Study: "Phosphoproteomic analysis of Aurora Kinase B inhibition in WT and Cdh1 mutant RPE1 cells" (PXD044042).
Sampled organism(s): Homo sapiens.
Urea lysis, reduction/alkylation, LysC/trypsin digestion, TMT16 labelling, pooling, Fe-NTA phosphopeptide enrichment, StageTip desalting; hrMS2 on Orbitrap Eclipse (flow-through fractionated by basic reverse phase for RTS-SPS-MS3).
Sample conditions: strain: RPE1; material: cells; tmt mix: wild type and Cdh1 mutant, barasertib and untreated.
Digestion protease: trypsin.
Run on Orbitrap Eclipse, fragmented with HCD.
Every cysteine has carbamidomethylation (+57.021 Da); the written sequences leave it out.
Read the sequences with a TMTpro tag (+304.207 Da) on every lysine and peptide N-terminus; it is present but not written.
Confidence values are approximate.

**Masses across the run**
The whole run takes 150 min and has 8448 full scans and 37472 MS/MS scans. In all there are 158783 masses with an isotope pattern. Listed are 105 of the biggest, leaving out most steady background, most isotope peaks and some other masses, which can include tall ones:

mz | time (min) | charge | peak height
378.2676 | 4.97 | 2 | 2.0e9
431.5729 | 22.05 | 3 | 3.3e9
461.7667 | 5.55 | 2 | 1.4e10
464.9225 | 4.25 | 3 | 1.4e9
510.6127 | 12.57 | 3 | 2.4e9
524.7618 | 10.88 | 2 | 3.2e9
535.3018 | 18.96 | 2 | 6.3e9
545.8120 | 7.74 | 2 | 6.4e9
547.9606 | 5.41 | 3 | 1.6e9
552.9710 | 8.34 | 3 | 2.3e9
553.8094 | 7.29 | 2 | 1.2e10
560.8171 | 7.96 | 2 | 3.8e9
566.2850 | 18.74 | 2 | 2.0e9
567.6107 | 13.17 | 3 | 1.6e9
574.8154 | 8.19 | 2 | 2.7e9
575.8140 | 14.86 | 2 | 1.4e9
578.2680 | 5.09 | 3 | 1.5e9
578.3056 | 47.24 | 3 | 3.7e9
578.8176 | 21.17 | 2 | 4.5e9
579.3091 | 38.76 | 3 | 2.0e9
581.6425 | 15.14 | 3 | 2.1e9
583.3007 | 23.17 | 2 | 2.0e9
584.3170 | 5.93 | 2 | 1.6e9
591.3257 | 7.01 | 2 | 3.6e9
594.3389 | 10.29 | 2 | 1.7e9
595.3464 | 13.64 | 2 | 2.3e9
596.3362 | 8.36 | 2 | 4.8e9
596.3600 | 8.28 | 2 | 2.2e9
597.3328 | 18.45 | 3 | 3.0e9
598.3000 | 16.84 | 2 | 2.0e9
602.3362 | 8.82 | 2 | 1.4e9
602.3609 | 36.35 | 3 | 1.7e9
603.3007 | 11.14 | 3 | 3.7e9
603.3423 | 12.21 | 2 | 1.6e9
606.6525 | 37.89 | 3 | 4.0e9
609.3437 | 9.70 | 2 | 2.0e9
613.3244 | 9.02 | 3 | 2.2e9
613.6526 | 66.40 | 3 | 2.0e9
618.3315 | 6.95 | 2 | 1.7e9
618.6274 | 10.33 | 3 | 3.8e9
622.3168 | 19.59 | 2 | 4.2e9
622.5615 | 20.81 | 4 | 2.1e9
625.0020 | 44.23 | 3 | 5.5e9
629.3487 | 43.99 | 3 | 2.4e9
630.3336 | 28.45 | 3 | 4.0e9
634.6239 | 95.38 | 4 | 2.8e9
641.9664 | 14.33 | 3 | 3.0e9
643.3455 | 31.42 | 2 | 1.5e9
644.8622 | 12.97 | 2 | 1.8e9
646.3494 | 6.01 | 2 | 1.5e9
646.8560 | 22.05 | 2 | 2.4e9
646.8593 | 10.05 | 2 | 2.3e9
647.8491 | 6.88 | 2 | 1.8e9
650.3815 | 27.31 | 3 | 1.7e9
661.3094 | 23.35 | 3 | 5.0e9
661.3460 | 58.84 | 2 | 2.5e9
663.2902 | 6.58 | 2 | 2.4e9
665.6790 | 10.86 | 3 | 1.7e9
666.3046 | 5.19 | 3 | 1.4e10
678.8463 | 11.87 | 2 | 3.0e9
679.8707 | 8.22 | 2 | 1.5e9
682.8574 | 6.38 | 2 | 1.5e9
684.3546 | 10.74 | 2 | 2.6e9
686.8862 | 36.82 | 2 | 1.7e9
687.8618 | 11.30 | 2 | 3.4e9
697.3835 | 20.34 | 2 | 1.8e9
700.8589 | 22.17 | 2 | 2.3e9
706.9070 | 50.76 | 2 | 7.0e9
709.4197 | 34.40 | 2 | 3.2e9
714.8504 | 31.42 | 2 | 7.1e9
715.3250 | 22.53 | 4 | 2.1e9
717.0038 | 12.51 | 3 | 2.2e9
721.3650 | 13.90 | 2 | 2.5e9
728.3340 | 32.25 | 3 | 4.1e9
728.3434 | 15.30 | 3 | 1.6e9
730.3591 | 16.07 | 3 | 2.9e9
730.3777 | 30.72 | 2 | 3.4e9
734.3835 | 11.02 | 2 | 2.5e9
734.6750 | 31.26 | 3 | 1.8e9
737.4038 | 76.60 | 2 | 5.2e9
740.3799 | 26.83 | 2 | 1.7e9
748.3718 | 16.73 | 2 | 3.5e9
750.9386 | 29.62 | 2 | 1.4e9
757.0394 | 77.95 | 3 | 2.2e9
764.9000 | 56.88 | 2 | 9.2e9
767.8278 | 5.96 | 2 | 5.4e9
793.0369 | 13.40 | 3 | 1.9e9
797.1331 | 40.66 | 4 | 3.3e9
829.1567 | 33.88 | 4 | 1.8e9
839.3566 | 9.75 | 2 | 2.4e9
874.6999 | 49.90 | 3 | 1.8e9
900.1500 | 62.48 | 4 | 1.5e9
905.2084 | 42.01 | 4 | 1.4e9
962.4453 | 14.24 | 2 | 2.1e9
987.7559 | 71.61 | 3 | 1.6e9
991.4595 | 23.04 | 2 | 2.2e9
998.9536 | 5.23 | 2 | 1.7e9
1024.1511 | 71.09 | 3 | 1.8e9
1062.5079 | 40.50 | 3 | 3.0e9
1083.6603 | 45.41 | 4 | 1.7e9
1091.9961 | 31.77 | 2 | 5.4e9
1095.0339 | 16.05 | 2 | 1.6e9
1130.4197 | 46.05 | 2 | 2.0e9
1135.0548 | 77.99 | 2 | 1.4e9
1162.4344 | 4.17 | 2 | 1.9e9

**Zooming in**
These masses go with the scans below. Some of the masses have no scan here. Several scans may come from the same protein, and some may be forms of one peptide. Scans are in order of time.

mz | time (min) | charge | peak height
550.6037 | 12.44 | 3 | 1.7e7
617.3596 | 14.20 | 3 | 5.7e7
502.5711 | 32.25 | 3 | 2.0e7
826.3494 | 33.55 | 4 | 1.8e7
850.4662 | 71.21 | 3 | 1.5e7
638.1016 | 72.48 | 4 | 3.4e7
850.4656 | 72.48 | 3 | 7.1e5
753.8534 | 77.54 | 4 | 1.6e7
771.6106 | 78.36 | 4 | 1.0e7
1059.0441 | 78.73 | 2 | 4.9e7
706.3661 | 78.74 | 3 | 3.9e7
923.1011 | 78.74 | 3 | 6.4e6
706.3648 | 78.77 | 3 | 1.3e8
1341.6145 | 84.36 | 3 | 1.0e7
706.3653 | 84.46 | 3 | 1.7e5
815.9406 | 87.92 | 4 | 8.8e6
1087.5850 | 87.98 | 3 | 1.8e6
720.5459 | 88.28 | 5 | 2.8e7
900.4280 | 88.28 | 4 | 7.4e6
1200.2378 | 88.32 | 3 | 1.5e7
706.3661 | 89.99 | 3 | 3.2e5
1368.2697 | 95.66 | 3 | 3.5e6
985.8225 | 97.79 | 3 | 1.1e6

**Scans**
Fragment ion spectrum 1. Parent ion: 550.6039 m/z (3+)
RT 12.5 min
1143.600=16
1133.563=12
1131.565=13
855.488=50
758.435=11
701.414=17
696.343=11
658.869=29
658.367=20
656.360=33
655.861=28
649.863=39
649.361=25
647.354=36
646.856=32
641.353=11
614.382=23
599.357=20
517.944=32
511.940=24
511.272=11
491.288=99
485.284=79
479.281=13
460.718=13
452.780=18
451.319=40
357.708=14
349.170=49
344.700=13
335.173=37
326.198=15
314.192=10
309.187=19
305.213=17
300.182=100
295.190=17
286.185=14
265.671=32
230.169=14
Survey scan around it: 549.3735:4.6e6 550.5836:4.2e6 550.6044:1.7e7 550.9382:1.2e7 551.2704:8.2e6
Best match: S[+79.9663]RS[+79.9663]PGSYK
Posterior probability: 99%
From: Corepressor interacting with RBPJ 1 (CIR1, Q86X95)
Annotated peaks: [(451.32, "y1"), (614.38, "y2"), (701.41, "y3"), (758.44, "y4"), (855.49, "y5"), (265.67, "b2-H3PO4 2+"), (349.17, "b3-H3PO4 2+"), (517.94, "parent-H3PO4 3+"), (305.21, "tag ion")]

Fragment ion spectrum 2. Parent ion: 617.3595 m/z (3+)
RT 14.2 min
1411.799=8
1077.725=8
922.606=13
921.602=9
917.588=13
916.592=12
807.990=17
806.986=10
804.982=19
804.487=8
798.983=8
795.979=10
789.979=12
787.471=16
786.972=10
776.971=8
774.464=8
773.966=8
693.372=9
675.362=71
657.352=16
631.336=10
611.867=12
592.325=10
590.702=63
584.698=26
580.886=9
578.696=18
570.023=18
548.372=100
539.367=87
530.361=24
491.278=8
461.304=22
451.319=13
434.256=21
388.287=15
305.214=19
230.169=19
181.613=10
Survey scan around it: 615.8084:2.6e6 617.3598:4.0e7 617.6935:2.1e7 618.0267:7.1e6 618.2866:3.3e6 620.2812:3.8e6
Best match: EGTT[+79.9663]PKPK
Posterior probability: 99%
From: Large ribosomal subunit protein eL37 (RPL37, P61927)
Annotated peaks: [(451.32, "y1"), (548.37, "y2"), (1077.73, "y4"), (539.37, "y4 2+"), (434.26, "b1"), (491.28, "b2"), (592.33, "b3"), (530.36, "y2-H2O"), (580.89, "y5-H3PO4 2+"), (675.36, "b4-H3PO4"), (584.70, "parent-H3PO4 3+"), (305.21, "tag ion")]

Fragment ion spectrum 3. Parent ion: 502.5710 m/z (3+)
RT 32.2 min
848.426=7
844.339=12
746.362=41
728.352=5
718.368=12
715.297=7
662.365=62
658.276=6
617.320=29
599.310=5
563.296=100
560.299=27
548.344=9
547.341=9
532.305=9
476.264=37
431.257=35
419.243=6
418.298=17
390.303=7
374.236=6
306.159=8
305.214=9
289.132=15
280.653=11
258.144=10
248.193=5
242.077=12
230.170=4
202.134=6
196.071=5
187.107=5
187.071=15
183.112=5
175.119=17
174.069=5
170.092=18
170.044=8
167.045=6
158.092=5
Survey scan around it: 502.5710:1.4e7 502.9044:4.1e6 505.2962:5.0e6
Best match: S[+79.9663]GEGEVSGLMR
Posterior probability: 99%
From: Transcription intermediary factor 1-beta (TRIM28, Q13263)
Annotated peaks: [(175.12, "y1"), (306.16, "y2"), (419.24, "y3"), (476.26, "y4"), (563.30, "y5"), (662.37, "y6"), (848.43, "y8"), (658.28, "b3"), (715.30, "b4"), (844.34, "b5"), (158.09, "y1-NH3"), (289.13, "y2-NH3"), (431.26, "b2-H3PO4"), (560.30, "b3-H3PO4"), (617.32, "b4-H3PO4"), (746.36, "b5-H3PO4"), (187.07, "int(GE)"), (187.11, "int(VS)"), (258.14, "int(SGL)"), (305.21, "tag ion")]

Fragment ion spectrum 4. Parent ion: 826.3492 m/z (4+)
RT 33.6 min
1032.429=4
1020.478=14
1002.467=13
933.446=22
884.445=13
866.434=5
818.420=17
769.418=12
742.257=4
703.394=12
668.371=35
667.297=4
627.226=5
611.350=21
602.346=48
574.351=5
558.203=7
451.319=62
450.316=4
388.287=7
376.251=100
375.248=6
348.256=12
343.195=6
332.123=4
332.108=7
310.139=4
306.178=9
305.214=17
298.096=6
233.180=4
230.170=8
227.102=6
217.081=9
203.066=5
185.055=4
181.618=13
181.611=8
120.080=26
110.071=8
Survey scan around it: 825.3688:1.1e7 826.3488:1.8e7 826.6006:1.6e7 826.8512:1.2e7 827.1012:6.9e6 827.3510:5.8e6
Best match: APETDDSFSDVDCHS[+79.9663]NQEDTGCK
Posterior probability: 50%
Other possibilities: APETDDSFS[+79.9663]DVDCHSNQEDTGCK (45%)
The site of the modification is ambiguous.
From: Protein PMS2CL (PMS2CL, Q68D20)
Annotated peaks (top candidate): [(451.32, "y1"), (611.35, "y2"), (306.18, "y2 2+"), (668.37, "y3"), (769.42, "y4"), (884.45, "y5"), (376.25, "b1"), (602.35, "b3"), (703.39, "b4"), (818.42, "b5"), (933.45, "b6"), (1020.48, "b7"), (866.43, "y5-H2O"), (1002.47, "b7-H2O"), (1032.43, "b16-H3PO4 2+"), (348.26, "a1"), (574.35, "a3"), (185.06, "int(DS-H2O)"), (203.07, "int(DS)"), (217.08, "int(TD)"), (227.10, "int(PE)"), (298.10, "int(CH)"), (332.11, "int(TDD)"), (558.20, "int(PETDD)"), (110.07, "immonium H"), (120.08, "immonium F"), (305.21, "tag ion")]

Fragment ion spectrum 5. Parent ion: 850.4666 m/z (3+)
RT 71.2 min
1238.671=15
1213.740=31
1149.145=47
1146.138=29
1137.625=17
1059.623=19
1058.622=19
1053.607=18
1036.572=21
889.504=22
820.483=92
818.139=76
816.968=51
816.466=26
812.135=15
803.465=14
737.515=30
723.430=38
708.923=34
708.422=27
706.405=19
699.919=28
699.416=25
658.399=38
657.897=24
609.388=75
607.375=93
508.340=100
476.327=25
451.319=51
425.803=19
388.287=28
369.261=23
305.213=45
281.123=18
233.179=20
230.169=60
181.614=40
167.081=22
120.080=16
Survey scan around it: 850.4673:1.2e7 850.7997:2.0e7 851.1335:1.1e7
Best match: KLTFDTTFS[+79.9663]PNTGK
Posterior probability: 99%
From: Non-selective voltage-gated ion channel VDAC2 (VDAC2, P45880)
Annotated peaks: [(451.32, "y1"), (508.34, "y2"), (609.39, "y3"), (723.43, "y4"), (820.48, "y5"), (737.52, "b1"), (369.26, "b1 2+"), (425.80, "b2 2+"), (476.33, "b3 2+"), (1213.74, "b5"), (607.38, "b5 2+"), (657.90, "b6 2+"), (708.42, "b7 2+"), (706.41, "y4-NH3"), (889.50, "y6-H3PO4"), (1036.57, "y7-H3PO4"), (1137.63, "y8-H3PO4"), (1238.67, "y9-H3PO4"), (699.42, "b7-H2O 2+"), (816.47, "b9-H3PO4 2+"), (120.08, "immonium F"), (305.21, "tag ion"), (658.40, "b6 2+ 13C"), (699.92, "b7-H2O 2+ 13C"), (708.92, "b7 2+ 13C"), (816.97, "b9-H3PO4 2+ 13C")]

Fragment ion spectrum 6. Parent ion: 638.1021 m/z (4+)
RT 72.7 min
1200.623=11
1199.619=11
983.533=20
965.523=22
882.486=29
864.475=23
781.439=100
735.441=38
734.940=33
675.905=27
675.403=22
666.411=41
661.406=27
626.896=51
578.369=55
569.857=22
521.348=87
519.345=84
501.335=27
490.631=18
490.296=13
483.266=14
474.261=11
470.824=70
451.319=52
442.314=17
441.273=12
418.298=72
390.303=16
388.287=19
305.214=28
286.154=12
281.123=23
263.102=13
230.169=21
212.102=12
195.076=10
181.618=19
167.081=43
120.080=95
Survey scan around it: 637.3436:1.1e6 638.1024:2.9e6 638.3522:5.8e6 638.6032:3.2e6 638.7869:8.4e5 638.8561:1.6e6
Best match: LTFDTTFS[+79.9663]PNTGKK
Posterior probability: 99%
From: Non-selective voltage-gated ion channel VDAC2 (VDAC2, P45880)
Annotated peaks: [(451.32, "y1"), (442.31, "y2 2+"), (470.82, "y3 2+"), (521.35, "y4 2+"), (578.37, "y5 2+"), (626.90, "y6 2+"), (418.30, "b1"), (519.35, "b2"), (666.41, "b3"), (781.44, "b4"), (882.49, "b5"), (983.53, "b6"), (569.86, "y5-NH3 2+"), (661.41, "y7-H3PO4 2+"), (734.94, "y8-H3PO4 2+"), (501.34, "b2-H2O"), (864.48, "b5-H2O"), (965.52, "b6-H2O"), (1199.62, "b8-H3PO4"), (390.30, "a1"), (212.10, "int(PN)"), (263.10, "int(FD)"), (120.08, "immonium F"), (305.21, "tag ion"), (735.44, "y8-H3PO4 2+ 13C"), (1200.62, "b8-H3PO4 13C")]

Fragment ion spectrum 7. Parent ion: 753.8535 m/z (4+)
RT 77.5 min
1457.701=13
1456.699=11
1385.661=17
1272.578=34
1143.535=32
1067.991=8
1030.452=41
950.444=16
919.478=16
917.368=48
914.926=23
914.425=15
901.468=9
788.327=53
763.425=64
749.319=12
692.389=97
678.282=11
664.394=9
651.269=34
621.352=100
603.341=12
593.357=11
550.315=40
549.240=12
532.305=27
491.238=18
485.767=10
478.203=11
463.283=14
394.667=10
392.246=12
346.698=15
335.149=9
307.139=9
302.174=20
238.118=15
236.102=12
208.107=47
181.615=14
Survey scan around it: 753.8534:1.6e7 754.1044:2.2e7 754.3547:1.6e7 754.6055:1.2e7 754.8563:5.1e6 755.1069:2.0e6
Best match: SASAAASS[+79.9663]PAGGGAEALELLEHCGVCR
Posterior probability: 90%
Other possibilities: SASAAAS[+79.9663]SPAGGGAEALELLEHCGVCR (10%)
The site of the modification is ambiguous.
From: Transcription intermediary factor 1-beta (TRIM28, Q13263)
Annotated peaks (top candidate): [(335.15, "y2"), (491.24, "y4"), (651.27, "y5"), (788.33, "y6"), (394.67, "y6 2+"), (917.37, "y7"), (1030.45, "y8"), (1143.54, "y9"), (1272.58, "y10"), (1385.66, "y11"), (1456.70, "y12"), (914.43, "y17 2+"), (392.25, "b1"), (463.28, "b2"), (550.32, "b3"), (621.35, "b4"), (692.39, "b5"), (763.43, "b6"), (532.31, "b3-H2O"), (603.34, "b4-H2O"), (919.48, "b8-H3PO4"), (593.36, "a4"), (664.39, "a5"), (914.93, "y17 2+ 13C"), (1457.70, "y12 13C")]

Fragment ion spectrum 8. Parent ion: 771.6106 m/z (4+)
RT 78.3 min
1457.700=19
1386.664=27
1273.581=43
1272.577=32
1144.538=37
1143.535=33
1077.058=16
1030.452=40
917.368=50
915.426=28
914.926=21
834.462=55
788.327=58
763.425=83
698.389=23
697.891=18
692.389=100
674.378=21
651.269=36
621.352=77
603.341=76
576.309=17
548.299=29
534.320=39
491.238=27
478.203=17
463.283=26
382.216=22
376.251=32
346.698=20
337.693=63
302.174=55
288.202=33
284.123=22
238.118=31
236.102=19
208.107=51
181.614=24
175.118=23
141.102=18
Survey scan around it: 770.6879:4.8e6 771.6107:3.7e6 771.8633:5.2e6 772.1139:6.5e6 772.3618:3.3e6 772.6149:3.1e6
Relative to scan 7, the neutral mass is about 71.03 Da heavier. Shared peaks include scan 7's y4, y5, y6, y7, y8, y9 and y10. Moved by the same mass: scan 7's b1 to 463.28 (b2 here), b2 to 534.32 (b3 here), b3 to 621.35 (b4 here), b4 to 692.39 (b5 here), b5 to 763.43 (b6 here).
Best match: ASASAAASS[+79.9663]PAGGGAEALELLEHCGVCR
Posterior probability: 90%
Other possibilities: ASASAAAS[+79.9663]SPAGGGAEALELLEHCGVCR (10%)
The site of the modification is ambiguous.
From: Transcription intermediary factor 1-beta (TRIM28, Q13263)
Annotated peaks (top candidate): [(175.12, "y1"), (491.24, "y4"), (651.27, "y5"), (788.33, "y6"), (917.37, "y7"), (1030.45, "y8"), (1143.54, "y9"), (1272.58, "y10"), (376.25, "b1"), (463.28, "b2"), (534.32, "b3"), (621.35, "b4"), (692.39, "b5"), (763.43, "b6"), (834.46, "b7"), (603.34, "b4-H2O"), (674.38, "b5-H2O"), (1144.54, "y9 13C"), (1273.58, "y10 13C")]

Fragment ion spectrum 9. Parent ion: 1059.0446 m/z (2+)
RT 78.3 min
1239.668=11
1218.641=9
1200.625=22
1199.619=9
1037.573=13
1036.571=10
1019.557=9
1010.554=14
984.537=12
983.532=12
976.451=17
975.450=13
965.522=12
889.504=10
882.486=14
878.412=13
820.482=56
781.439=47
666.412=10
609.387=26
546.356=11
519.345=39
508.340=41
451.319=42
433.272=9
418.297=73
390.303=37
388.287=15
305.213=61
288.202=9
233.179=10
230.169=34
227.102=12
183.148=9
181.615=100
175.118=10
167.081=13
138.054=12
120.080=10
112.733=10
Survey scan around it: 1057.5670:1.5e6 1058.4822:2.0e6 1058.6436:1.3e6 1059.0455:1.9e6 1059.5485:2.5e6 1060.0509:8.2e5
Against scan 5, this peptide measures about 432.30 Da lighter. Shared peaks include scan 5's y1, y2, y3 and y5. Shifted by that mass: that scan's b5 to 781.44 (b4 here).
Best match: LTFDTTFS[+79.9663]PNTGK
Posterior probability: 99%
From: Non-selective voltage-gated ion channel VDAC2 (VDAC2, P45880)
Annotated peaks: [(451.32, "y1"), (508.34, "y2"), (609.39, "y3"), (820.48, "y5"), (418.30, "b1"), (519.35, "b2"), (666.41, "b3"), (781.44, "b4"), (882.49, "b5"), (983.53, "b6"), (889.50, "y6-H3PO4"), (1036.57, "y7-H3PO4"), (965.52, "b6-H2O"), (1199.62, "b8-H3PO4"), (390.30, "a1"), (120.08, "immonium F"), (305.21, "tag ion"), (984.54, "b6 13C"), (1037.57, "y7-H3PO4 13C")]

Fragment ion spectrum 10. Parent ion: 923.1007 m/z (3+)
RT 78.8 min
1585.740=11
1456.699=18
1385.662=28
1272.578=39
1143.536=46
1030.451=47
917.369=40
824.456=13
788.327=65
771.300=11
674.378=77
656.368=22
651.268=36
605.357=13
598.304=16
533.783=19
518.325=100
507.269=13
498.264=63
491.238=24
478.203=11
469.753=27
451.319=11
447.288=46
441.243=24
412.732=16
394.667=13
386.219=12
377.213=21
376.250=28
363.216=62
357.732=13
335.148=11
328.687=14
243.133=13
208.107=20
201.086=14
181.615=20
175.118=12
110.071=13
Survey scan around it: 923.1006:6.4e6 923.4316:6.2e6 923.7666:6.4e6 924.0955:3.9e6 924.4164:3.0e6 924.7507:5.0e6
Against scan 7, the neutral mass is about 245.10 Da lighter. The peaks in common include scan 7's y6, y6 2+, y7, y8, y9, y10, y11 and y12. Moved by the same mass: scan 7's b4 to 376.25 (b1 here), b5 to 447.29 (b2 here), b6 to 518.33 (b3 here).
Best match: AAASS[+79.9663]PAGGGAEALELLEHCGVCR
Posterior probability: 98%
From: Transcription intermediary factor 1-beta (TRIM28, Q13263)
Annotated peaks: [(175.12, "y1"), (335.15, "y2"), (491.24, "y4"), (651.27, "y5"), (788.33, "y6"), (394.67, "y6 2+"), (917.37, "y7"), (1030.45, "y8"), (1143.54, "y9"), (1272.58, "y10"), (1385.66, "y11"), (1456.70, "y12"), (1585.74, "y13"), (376.25, "b1"), (447.29, "b2"), (518.33, "b3"), (605.36, "b4"), (771.30, "y6-NH3"), (674.38, "b5-H3PO4"), (201.09, "int(AE)"), (243.13, "int(LE)"), (110.07, "immonium H")]

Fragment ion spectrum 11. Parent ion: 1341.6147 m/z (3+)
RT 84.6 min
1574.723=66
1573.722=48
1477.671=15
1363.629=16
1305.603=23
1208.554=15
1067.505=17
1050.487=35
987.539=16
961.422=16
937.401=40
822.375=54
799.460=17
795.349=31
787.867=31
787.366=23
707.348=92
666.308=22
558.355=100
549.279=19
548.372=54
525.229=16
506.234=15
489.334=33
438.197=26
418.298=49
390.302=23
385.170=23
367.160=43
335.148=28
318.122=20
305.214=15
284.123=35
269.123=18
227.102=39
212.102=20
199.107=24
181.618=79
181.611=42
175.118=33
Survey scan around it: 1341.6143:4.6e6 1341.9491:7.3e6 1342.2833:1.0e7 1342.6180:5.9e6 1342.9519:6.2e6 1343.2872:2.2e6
Best match: LAS[+79.9663]PSGSTSS[+79.9663]GLEVVAPEGTSAPGGGPGTLDDSATICR
Posterior probability: 30%
Other possibilities: LAS[+79.9663]PSGSTSSGLEVVAPEGTS[+79.9663]APGGGPGTLDDSATICR (25%); LAS[+79.9663]PSGSTSSGLEVVAPEGT[+79.9663]SAPGGGPGTLDDSATICR (15%); LAS[+79.9663]PSGSTS[+79.9663]SGLEVVAPEGTSAPGGGPGTLDDSATICR (10%)
The site of the modification is ambiguous.
From: Transcription intermediary factor 1-beta (TRIM28, Q13263), if the peptide is right
Annotated peaks (top candidate): [(175.12, "y1"), (335.15, "y2"), (549.28, "y4"), (707.35, "y6"), (822.38, "y7"), (937.40, "y8"), (1050.49, "y9"), (1208.55, "y11"), (1305.60, "y12"), (1573.72, "y16"), (787.37, "y16 2+"), (418.30, "b1"), (489.33, "b2"), (318.12, "y2-NH3"), (558.36, "b3-H3PO4"), (799.46, "b6-H3PO4"), (987.54, "b8-H3PO4"), (1067.51, "b8-H2O"), (390.30, "a1"), (199.11, "int(PE-CO)"), (212.10, "int(PGG)"), (227.10, "int(PE)"), (269.12, "int(PGGG)"), (284.12, "int(PEG)"), (385.17, "int(PEGT)"), (305.21, "tag ion"), (787.87, "y16 2+ 13C"), (1574.72, "y16 13C")]

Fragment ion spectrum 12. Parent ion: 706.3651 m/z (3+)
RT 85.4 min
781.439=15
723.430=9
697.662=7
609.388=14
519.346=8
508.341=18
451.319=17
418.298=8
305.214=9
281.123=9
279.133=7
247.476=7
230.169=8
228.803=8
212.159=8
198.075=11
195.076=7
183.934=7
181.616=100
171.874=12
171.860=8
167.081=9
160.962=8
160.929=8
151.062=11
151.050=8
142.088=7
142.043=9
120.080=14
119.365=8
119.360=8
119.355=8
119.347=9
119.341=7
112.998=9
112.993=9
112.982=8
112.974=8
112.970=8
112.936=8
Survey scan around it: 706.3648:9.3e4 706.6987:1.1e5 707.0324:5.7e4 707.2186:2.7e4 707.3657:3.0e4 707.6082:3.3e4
The same neutral mass as scan 9, at another charge, but 7 min later. The peaks in common include that scan's b1, b2, b4, y1, y2 and y3.
Best match: LTFDTTFS[+79.9663]PNTGK
Posterior probability: 70%
Other possibilities: LTFDTT[+79.9663]FSPNTGK (15%); LTFDT[+79.9663]TFSPNTGK (15%)
The site of the modification is ambiguous.
From: Non-selective voltage-gated ion channel VDAC2 (VDAC2, P45880)
Annotated peaks (top candidate): [(451.32, "y1"), (508.34, "y2"), (609.39, "y3"), (723.43, "y4"), (418.30, "b1"), (519.35, "b2"), (781.44, "b4"), (120.08, "immonium F"), (305.21, "tag ion")]

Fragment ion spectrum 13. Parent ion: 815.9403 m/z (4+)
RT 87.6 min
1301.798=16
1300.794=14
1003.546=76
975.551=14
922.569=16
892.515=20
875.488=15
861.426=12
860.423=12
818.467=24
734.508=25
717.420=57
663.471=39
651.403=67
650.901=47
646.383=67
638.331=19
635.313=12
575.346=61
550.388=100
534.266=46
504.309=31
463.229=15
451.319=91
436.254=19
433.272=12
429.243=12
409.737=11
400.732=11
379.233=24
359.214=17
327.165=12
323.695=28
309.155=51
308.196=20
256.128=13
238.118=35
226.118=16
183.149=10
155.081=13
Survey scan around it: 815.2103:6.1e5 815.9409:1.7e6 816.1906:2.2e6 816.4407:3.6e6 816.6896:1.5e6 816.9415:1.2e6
Best match: GAAAAATGQPGTAPAGT[+79.9663]PGAPPLAGMAIVK
Posterior probability: 60%
Other possibilities: GAAAAATGQPGT[+79.9663]APAGTPGAPPLAGMAIVK (25%)
The site of the modification is ambiguous.
From: Transcription intermediary factor 1-beta (TRIM28, Q13263)
Annotated peaks (top candidate): [(451.32, "y1"), (550.39, "y2"), (663.47, "y3"), (734.51, "y4"), (922.57, "y6"), (1300.79, "y10"), (650.90, "y10 2+"), (433.27, "b2"), (504.31, "b3"), (575.35, "b4"), (646.38, "b5"), (717.42, "b6"), (818.47, "b7"), (875.49, "b8"), (1003.55, "b9"), (975.55, "a9"), (155.08, "int(PG)"), (226.12, "int(QP)"), (238.12, "int(PGT-H2O)"), (256.13, "int(PGT)"), (308.20, "int(PPL)"), (327.17, "int(PGTA)"), (379.23, "int(APPL)"), (436.25, "int(PPLAG)"), (651.40, "y10 2+ 13C"), (1301.80, "y10 13C")]

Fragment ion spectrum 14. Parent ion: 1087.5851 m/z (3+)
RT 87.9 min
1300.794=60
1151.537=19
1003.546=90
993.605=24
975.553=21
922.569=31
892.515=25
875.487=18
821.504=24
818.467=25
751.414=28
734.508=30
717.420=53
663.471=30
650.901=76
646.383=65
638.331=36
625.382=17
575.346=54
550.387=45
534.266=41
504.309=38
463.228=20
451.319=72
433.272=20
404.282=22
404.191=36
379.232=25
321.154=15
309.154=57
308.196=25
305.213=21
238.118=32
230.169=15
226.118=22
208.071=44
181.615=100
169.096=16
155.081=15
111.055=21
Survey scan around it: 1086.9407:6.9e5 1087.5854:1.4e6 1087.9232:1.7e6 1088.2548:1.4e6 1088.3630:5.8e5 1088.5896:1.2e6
Best match: GAAAAATGQPGTAPAGT[+79.9663]PGAPPLAGMAIVK
Posterior probability: 65%
Other possibilities: GAAAAATGQPGT[+79.9663]APAGTPGAPPLAGMAIVK (35%)
The site of the modification is ambiguous.
From: Transcription intermediary factor 1-beta (TRIM28, Q13263)
Annotated peaks (top candidate): [(451.32, "y1"), (550.39, "y2"), (663.47, "y3"), (734.51, "y4"), (922.57, "y6"), (993.61, "y7"), (1300.79, "y10"), (650.90, "y10 2+"), (433.27, "b2"), (504.31, "b3"), (575.35, "b4"), (646.38, "b5"), (717.42, "b6"), (818.47, "b7"), (875.49, "b8"), (1003.55, "b9"), (975.55, "a9"), (155.08, "int(PG)"), (169.10, "int(AP)"), (226.12, "int(QP)"), (308.20, "int(PPL)"), (379.23, "int(APPL)"), (305.21, "tag ion")]

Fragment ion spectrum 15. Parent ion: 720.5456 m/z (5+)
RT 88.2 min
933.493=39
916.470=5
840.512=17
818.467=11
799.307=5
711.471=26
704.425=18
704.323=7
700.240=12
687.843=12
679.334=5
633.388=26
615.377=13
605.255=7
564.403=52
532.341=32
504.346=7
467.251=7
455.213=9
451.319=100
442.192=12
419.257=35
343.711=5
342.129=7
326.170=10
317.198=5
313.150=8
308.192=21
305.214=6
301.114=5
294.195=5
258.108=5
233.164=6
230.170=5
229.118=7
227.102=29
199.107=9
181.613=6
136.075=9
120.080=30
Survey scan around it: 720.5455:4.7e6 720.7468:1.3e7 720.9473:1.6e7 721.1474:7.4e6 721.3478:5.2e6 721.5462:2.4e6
Best match: NLTANDPSQEYVAS[+79.9663]EGEEDPEVEFLK
Posterior probability: 65%
Other possibilities: NLTANDPS[+79.9663]QEYVASEGEEDPEVEFLK (15%); NLTANDPSQEY[+79.9663]VASEGEEDPEVEFLK (10%)
The site of the modification is ambiguous.
From: Corepressor interacting with RBPJ 1 (CIR1, Q86X95)
Annotated peaks (top candidate): [(451.32, "y1"), (564.40, "y2"), (711.47, "y3"), (840.51, "y4"), (419.26, "b1"), (532.34, "b2"), (633.39, "b3"), (704.43, "b4"), (818.47, "b5"), (933.49, "b6"), (615.38, "b3-H2O"), (916.47, "b6-NH3"), (504.35, "a2"), (199.11, "int(PE-CO)"), (227.10, "int(PE)"), (229.12, "int(EV)"), (258.11, "int(QE)"), (301.11, "int(AND)"), (313.15, "int(PSQ)"), (326.17, "int(PEV)"), (342.13, "int(EDP)"), (442.19, "int(PSQE)"), (455.21, "int(PEVE)"), (605.26, "int(PSQEY)"), (704.32, "int(PSQEYV)"), (120.08, "immonium F"), (136.08, "immonium Y"), (305.21, "tag ion")]

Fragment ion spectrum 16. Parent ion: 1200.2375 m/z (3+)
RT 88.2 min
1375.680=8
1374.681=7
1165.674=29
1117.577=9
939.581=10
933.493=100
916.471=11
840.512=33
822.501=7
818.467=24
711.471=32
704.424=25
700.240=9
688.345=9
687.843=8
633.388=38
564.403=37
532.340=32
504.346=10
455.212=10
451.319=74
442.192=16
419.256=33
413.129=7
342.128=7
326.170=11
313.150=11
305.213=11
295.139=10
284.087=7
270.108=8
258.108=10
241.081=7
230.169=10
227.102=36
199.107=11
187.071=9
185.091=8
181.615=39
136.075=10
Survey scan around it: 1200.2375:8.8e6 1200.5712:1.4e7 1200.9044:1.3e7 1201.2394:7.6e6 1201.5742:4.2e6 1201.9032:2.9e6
Best match: NLTANDPSQEYVAS[+79.9663]EGEEDPEVEFLK
Posterior probability: 70%
Other possibilities: NLTANDPSQEY[+79.9663]VASEGEEDPEVEFLK (25%)
The site of the modification is ambiguous.
From: Corepressor interacting with RBPJ 1 (CIR1, Q86X95)
Annotated peaks (top candidate): [(451.32, "y1"), (564.40, "y2"), (711.47, "y3"), (840.51, "y4"), (939.58, "y5"), (1165.67, "y7"), (419.26, "b1"), (532.34, "b2"), (633.39, "b3"), (704.42, "b4"), (818.47, "b5"), (933.49, "b6"), (1117.58, "b8"), (1374.68, "b10"), (822.50, "y4-H2O"), (916.47, "b6-NH3"), (504.35, "a2"), (185.09, "int(PS)"), (187.07, "int(EG)"), (199.11, "int(PE-CO)"), (227.10, "int(PE)"), (258.11, "int(QE)"), (295.14, "int(PSQ-H2O)"), (313.15, "int(PSQ)"), (326.17, "int(PEV)"), (342.13, "int(EDP)"), (442.19, "int(PSQE)"), (455.21, "int(PEVE)"), (136.08, "immonium Y"), (305.21, "tag ion"), (1375.68, "b10 13C")]

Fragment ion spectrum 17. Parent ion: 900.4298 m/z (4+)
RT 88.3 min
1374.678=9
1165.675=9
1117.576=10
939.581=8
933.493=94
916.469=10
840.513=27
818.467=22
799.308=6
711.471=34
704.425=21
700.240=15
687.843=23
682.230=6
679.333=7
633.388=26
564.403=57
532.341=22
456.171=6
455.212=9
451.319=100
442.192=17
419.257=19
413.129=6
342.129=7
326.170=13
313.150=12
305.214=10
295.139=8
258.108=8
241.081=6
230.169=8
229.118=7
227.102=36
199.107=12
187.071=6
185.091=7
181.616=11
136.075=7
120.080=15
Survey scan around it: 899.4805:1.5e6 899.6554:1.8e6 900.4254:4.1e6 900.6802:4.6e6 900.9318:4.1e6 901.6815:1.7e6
Best match: NLTANDPSQEYVAS[+79.9663]EGEEDPEVEFLK
Posterior probability: 85%
Other possibilities: NLTANDPSQEY[+79.9663]VASEGEEDPEVEFLK (10%)
The site of the modification is ambiguous.
From: Corepressor interacting with RBPJ 1 (CIR1, Q86X95)
Annotated peaks (top candidate): [(451.32, "y1"), (564.40, "y2"), (711.47, "y3"), (840.51, "y4"), (939.58, "y5"), (1165.68, "y7"), (419.26, "b1"), (532.34, "b2"), (633.39, "b3"), (704.43, "b4"), (818.47, "b5"), (933.49, "b6"), (1117.58, "b8"), (1374.68, "b10"), (916.47, "b6-NH3"), (185.09, "int(PS)"), (187.07, "int(EG)"), (199.11, "int(PE-CO)"), (227.10, "int(PE)"), (229.12, "int(EV)"), (258.11, "int(QE)"), (295.14, "int(PSQ-H2O)"), (313.15, "int(PSQ)"), (326.17, "int(PEV)"), (342.13, "int(EDP)"), (442.19, "int(PSQE)"), (455.21, "int(PEVE)"), (120.08, "immonium F"), (136.08, "immonium Y"), (305.21, "tag ion")]

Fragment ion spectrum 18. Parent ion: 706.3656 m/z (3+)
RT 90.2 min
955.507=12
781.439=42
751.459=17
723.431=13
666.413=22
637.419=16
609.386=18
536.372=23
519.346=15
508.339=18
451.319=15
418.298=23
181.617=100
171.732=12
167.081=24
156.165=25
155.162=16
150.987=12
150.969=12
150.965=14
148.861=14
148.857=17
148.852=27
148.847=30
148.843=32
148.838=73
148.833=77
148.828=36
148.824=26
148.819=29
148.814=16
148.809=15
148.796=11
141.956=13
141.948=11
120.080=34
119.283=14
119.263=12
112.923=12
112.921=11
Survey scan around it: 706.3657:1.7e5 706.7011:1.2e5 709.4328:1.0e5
Same neutral mass as scan 9, at another charge, but 12 min later. The peaks in common include that scan's b1, b2, b3, b4, y1, y2 and y3.
Best match: LTFDTTFS[+79.9663]PNTGK
Posterior probability: 70%
Other possibilities: LTFDTT[+79.9663]FSPNTGK (20%); LTFDT[+79.9663]TFSPNTGK (5%)
The site of the modification is ambiguous.
From: Non-selective voltage-gated ion channel VDAC2 (VDAC2, P45880)
Annotated peaks (top candidate): [(451.32, "y1"), (508.34, "y2"), (609.39, "y3"), (723.43, "y4"), (418.30, "b1"), (519.35, "b2"), (666.41, "b3"), (781.44, "b4"), (120.08, "immonium F")]

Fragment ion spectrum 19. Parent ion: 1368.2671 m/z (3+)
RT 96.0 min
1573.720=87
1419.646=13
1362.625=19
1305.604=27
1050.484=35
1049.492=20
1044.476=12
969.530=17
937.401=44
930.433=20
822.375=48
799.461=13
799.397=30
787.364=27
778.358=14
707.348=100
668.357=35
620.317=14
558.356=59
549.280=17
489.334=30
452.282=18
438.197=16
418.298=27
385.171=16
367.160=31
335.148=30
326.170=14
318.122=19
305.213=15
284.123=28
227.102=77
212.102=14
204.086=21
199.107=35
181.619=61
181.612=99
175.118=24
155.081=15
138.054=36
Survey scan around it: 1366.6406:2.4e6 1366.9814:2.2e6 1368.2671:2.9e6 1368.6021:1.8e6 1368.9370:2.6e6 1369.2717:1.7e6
Best match: LAS[+79.9663]PSGS[+79.9663]TSSGLEVVAPEGT[+79.9663]SAPGGGPGTLDDSATICR
Posterior probability: 75%
From: Transcription intermediary factor 1-beta (TRIM28, Q13263), if the peptide is right
Annotated peaks: [(175.12, "y1"), (335.15, "y2"), (549.28, "y4"), (620.32, "y5"), (707.35, "y6"), (822.38, "y7"), (937.40, "y8"), (1050.48, "y9"), (1305.60, "y12"), (1362.63, "y13"), (1419.65, "y14"), (1573.72, "y16"), (787.36, "y16 2+"), (418.30, "b1"), (489.33, "b2"), (318.12, "y2-NH3"), (778.36, "y16-H2O 2+"), (558.36, "b3-H3PO4"), (799.46, "b6-H3PO4"), (155.08, "int(PG)"), (199.11, "int(PE-CO)"), (212.10, "int(PGG)"), (227.10, "int(PE)"), (284.12, "int(PEG)"), (305.21, "tag ion")]

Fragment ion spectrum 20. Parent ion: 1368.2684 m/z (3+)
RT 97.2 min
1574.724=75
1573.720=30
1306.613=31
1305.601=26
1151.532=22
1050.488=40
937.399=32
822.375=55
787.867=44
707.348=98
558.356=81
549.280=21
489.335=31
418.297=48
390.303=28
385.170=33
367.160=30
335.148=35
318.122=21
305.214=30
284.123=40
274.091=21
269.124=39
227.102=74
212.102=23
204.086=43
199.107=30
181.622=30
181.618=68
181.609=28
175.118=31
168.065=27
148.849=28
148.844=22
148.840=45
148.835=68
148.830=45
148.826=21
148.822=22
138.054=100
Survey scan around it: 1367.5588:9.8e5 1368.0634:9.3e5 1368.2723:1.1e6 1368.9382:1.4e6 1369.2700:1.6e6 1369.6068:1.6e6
Best match: LAS[+79.9663]PSGS[+79.9663]TSS[+79.9663]GLEVVAPEGTSAPGGGPGTLDDSATICR
Posterior probability: 10%
Other possibilities: LAS[+79.9663]PS[+79.9663]GS[+79.9663]TSSGLEVVAPEGTSAPGGGPGTLDDSATICR (10%); LAS[+79.9663]PS[+79.9663]GSTSS[+79.9663]GLEVVAPEGTSAPGGGPGTLDDSATICR (10%); LAS[+79.9663]PSGS[+79.9663]TSSGLEVVAPEGTS[+79.9663]APGGGPGTLDDSATICR (10%)
The site of the modification is ambiguous.
From: Transcription intermediary factor 1-beta (TRIM28, Q13263), if the peptide is right
Annotated peaks (top candidate): [(175.12, "y1"), (335.15, "y2"), (549.28, "y4"), (707.35, "y6"), (822.38, "y7"), (937.40, "y8"), (1050.49, "y9"), (1151.53, "y10"), (1305.60, "y12"), (1573.72, "y16"), (418.30, "b1"), (489.34, "b2"), (318.12, "y2-NH3"), (558.36, "b3-H3PO4"), (390.30, "a1"), (212.10, "int(PGG)"), (269.12, "int(PGGG)"), (284.12, "int(PEG)"), (385.17, "int(PEGT)"), (305.21, "tag ion"), (1306.61, "y12 13C")]

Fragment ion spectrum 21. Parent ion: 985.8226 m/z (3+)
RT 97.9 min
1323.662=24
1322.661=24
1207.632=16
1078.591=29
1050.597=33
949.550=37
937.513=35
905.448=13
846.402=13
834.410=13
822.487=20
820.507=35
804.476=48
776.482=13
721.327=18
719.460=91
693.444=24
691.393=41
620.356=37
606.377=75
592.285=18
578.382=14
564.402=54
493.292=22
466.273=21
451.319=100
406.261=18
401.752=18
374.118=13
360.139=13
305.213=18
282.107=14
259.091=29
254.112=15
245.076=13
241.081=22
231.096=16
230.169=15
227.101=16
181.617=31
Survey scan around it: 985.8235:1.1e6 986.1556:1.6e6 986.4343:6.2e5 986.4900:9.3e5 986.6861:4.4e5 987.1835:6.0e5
Best match: TSLITEEEDSTS[+79.9663]EVLDEELK
Posterior probability: 45%
Other possibilities: TSLITEEEDS[+79.9663]TSEVLDEELK (30%); TSLITEEEDST[+79.9663]SEVLDEELK (25%)
The site of the modification is ambiguous.
From: Soluble lamin-associated protein of 75 kDa (FAM169A, Q9Y6X4)
Annotated peaks (top candidate): [(451.32, "y1"), (564.40, "y2"), (693.44, "y3"), (822.49, "y4"), (937.51, "y5"), (1050.60, "y6"), (406.26, "b1"), (493.29, "b2"), (606.38, "b3"), (719.46, "b4"), (820.51, "b5"), (949.55, "b6"), (1078.59, "b7"), (1207.63, "b8"), (1322.66, "b9"), (804.48, "y4-H2O"), (578.38, "a3"), (231.10, "int(TE)"), (241.08, "int(EE-H2O)"), (245.08, "int(ED)"), (259.09, "int(EE)"), (360.14, "int(TEE)"), (374.12, "int(EED)"), (305.21, "tag ion"), (1323.66, "b9 13C")]

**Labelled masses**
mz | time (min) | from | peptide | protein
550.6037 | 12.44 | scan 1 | S[+79.9663]RS[+79.9663]PGSYK | CIR1
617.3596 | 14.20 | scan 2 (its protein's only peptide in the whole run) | EGTT[+79.9663]PKPK | RPL37 (rests on one peptide)
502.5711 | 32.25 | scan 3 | S[+79.9663]GEGEVSGLMR | TRIM28
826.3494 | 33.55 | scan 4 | APETDDSFSDVDCHS[+79.9663]NQEDTGCK (site uncertain) | PMS2CL
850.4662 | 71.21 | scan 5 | KLTFDTTFS[+79.9663]PNTGK | VDAC2
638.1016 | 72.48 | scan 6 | LTFDTTFS[+79.9663]PNTGKK | VDAC2
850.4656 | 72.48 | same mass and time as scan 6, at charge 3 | LTFDTTFS[+79.9663]PNTGKK | VDAC2
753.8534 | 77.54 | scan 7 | SASAAASS[+79.9663]PAGGGAEALELLEHCGVCR (site uncertain) | TRIM28
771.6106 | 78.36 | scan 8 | ASASAAASS[+79.9663]PAGGGAEALELLEHCGVCR (site uncertain) | TRIM28
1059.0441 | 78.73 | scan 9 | LTFDTTFS[+79.9663]PNTGK | VDAC2
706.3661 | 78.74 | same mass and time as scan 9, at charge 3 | LTFDTTFS[+79.9663]PNTGK | VDAC2
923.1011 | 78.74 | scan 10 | AAASS[+79.9663]PAGGGAEALELLEHCGVCR | TRIM28
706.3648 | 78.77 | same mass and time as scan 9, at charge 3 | LTFDTTFS[+79.9663]PNTGK | VDAC2
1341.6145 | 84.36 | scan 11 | LAS[+79.9663]PSGSTSS[+79.9663]GLEVVAPEGTSAPGGGPGTLDDSATICR (only a guess) | TRIM28, if the peptide is right
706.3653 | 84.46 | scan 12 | LTFDTTFS[+79.9663]PNTGK (site uncertain) | VDAC2
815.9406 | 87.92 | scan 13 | GAAAAATGQPGTAPAGT[+79.9663]PGAPPLAGMAIVK (site uncertain) | TRIM28
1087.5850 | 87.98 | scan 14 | GAAAAATGQPGTAPAGT[+79.9663]PGAPPLAGMAIVK (site uncertain) | TRIM28
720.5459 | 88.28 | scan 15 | NLTANDPSQEYVAS[+79.9663]EGEEDPEVEFLK (site uncertain) | CIR1
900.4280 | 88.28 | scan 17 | NLTANDPSQEYVAS[+79.9663]EGEEDPEVEFLK (site uncertain) | CIR1
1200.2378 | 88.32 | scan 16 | NLTANDPSQEYVAS[+79.9663]EGEEDPEVEFLK (site uncertain) | CIR1
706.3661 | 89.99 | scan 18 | LTFDTTFS[+79.9663]PNTGK (site uncertain) | VDAC2
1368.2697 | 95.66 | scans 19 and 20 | LAS[+79.9663]PSGS[+79.9663]TSSGLEVVAPEGT[+79.9663]SAPGGGPGTLDDSATICR (uncertain) | TRIM28, if the peptide is right
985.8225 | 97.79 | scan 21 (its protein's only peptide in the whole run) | TSLITEEEDSTS[+79.9663]EVLDEELK (site uncertain) | FAM169A (rests on one peptide)

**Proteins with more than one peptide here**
- Scans 1, 15, 16 and 17: 2 peptides of Corepressor interacting with RBPJ 1 (CIR1, Q86X95). These scans cover residues 189-214 and 392-399 of its 450 residues.
- Scans 3, 7, 8, 10, 13 and 14: 5 peptides of Transcription intermediary factor 1-beta (TRIM28, Q13263). These scans cover residues 42-69, 473-483 and 525-554 of its 835 residues. Scans 11, 19 and 20 may belong here too.
- Scans 5, 6, 9, 12 and 18: 3 peptides of Non-selective voltage-gated ion channel VDAC2 (VDAC2, P45880). These scans cover residues 107-121 of its 294 residues.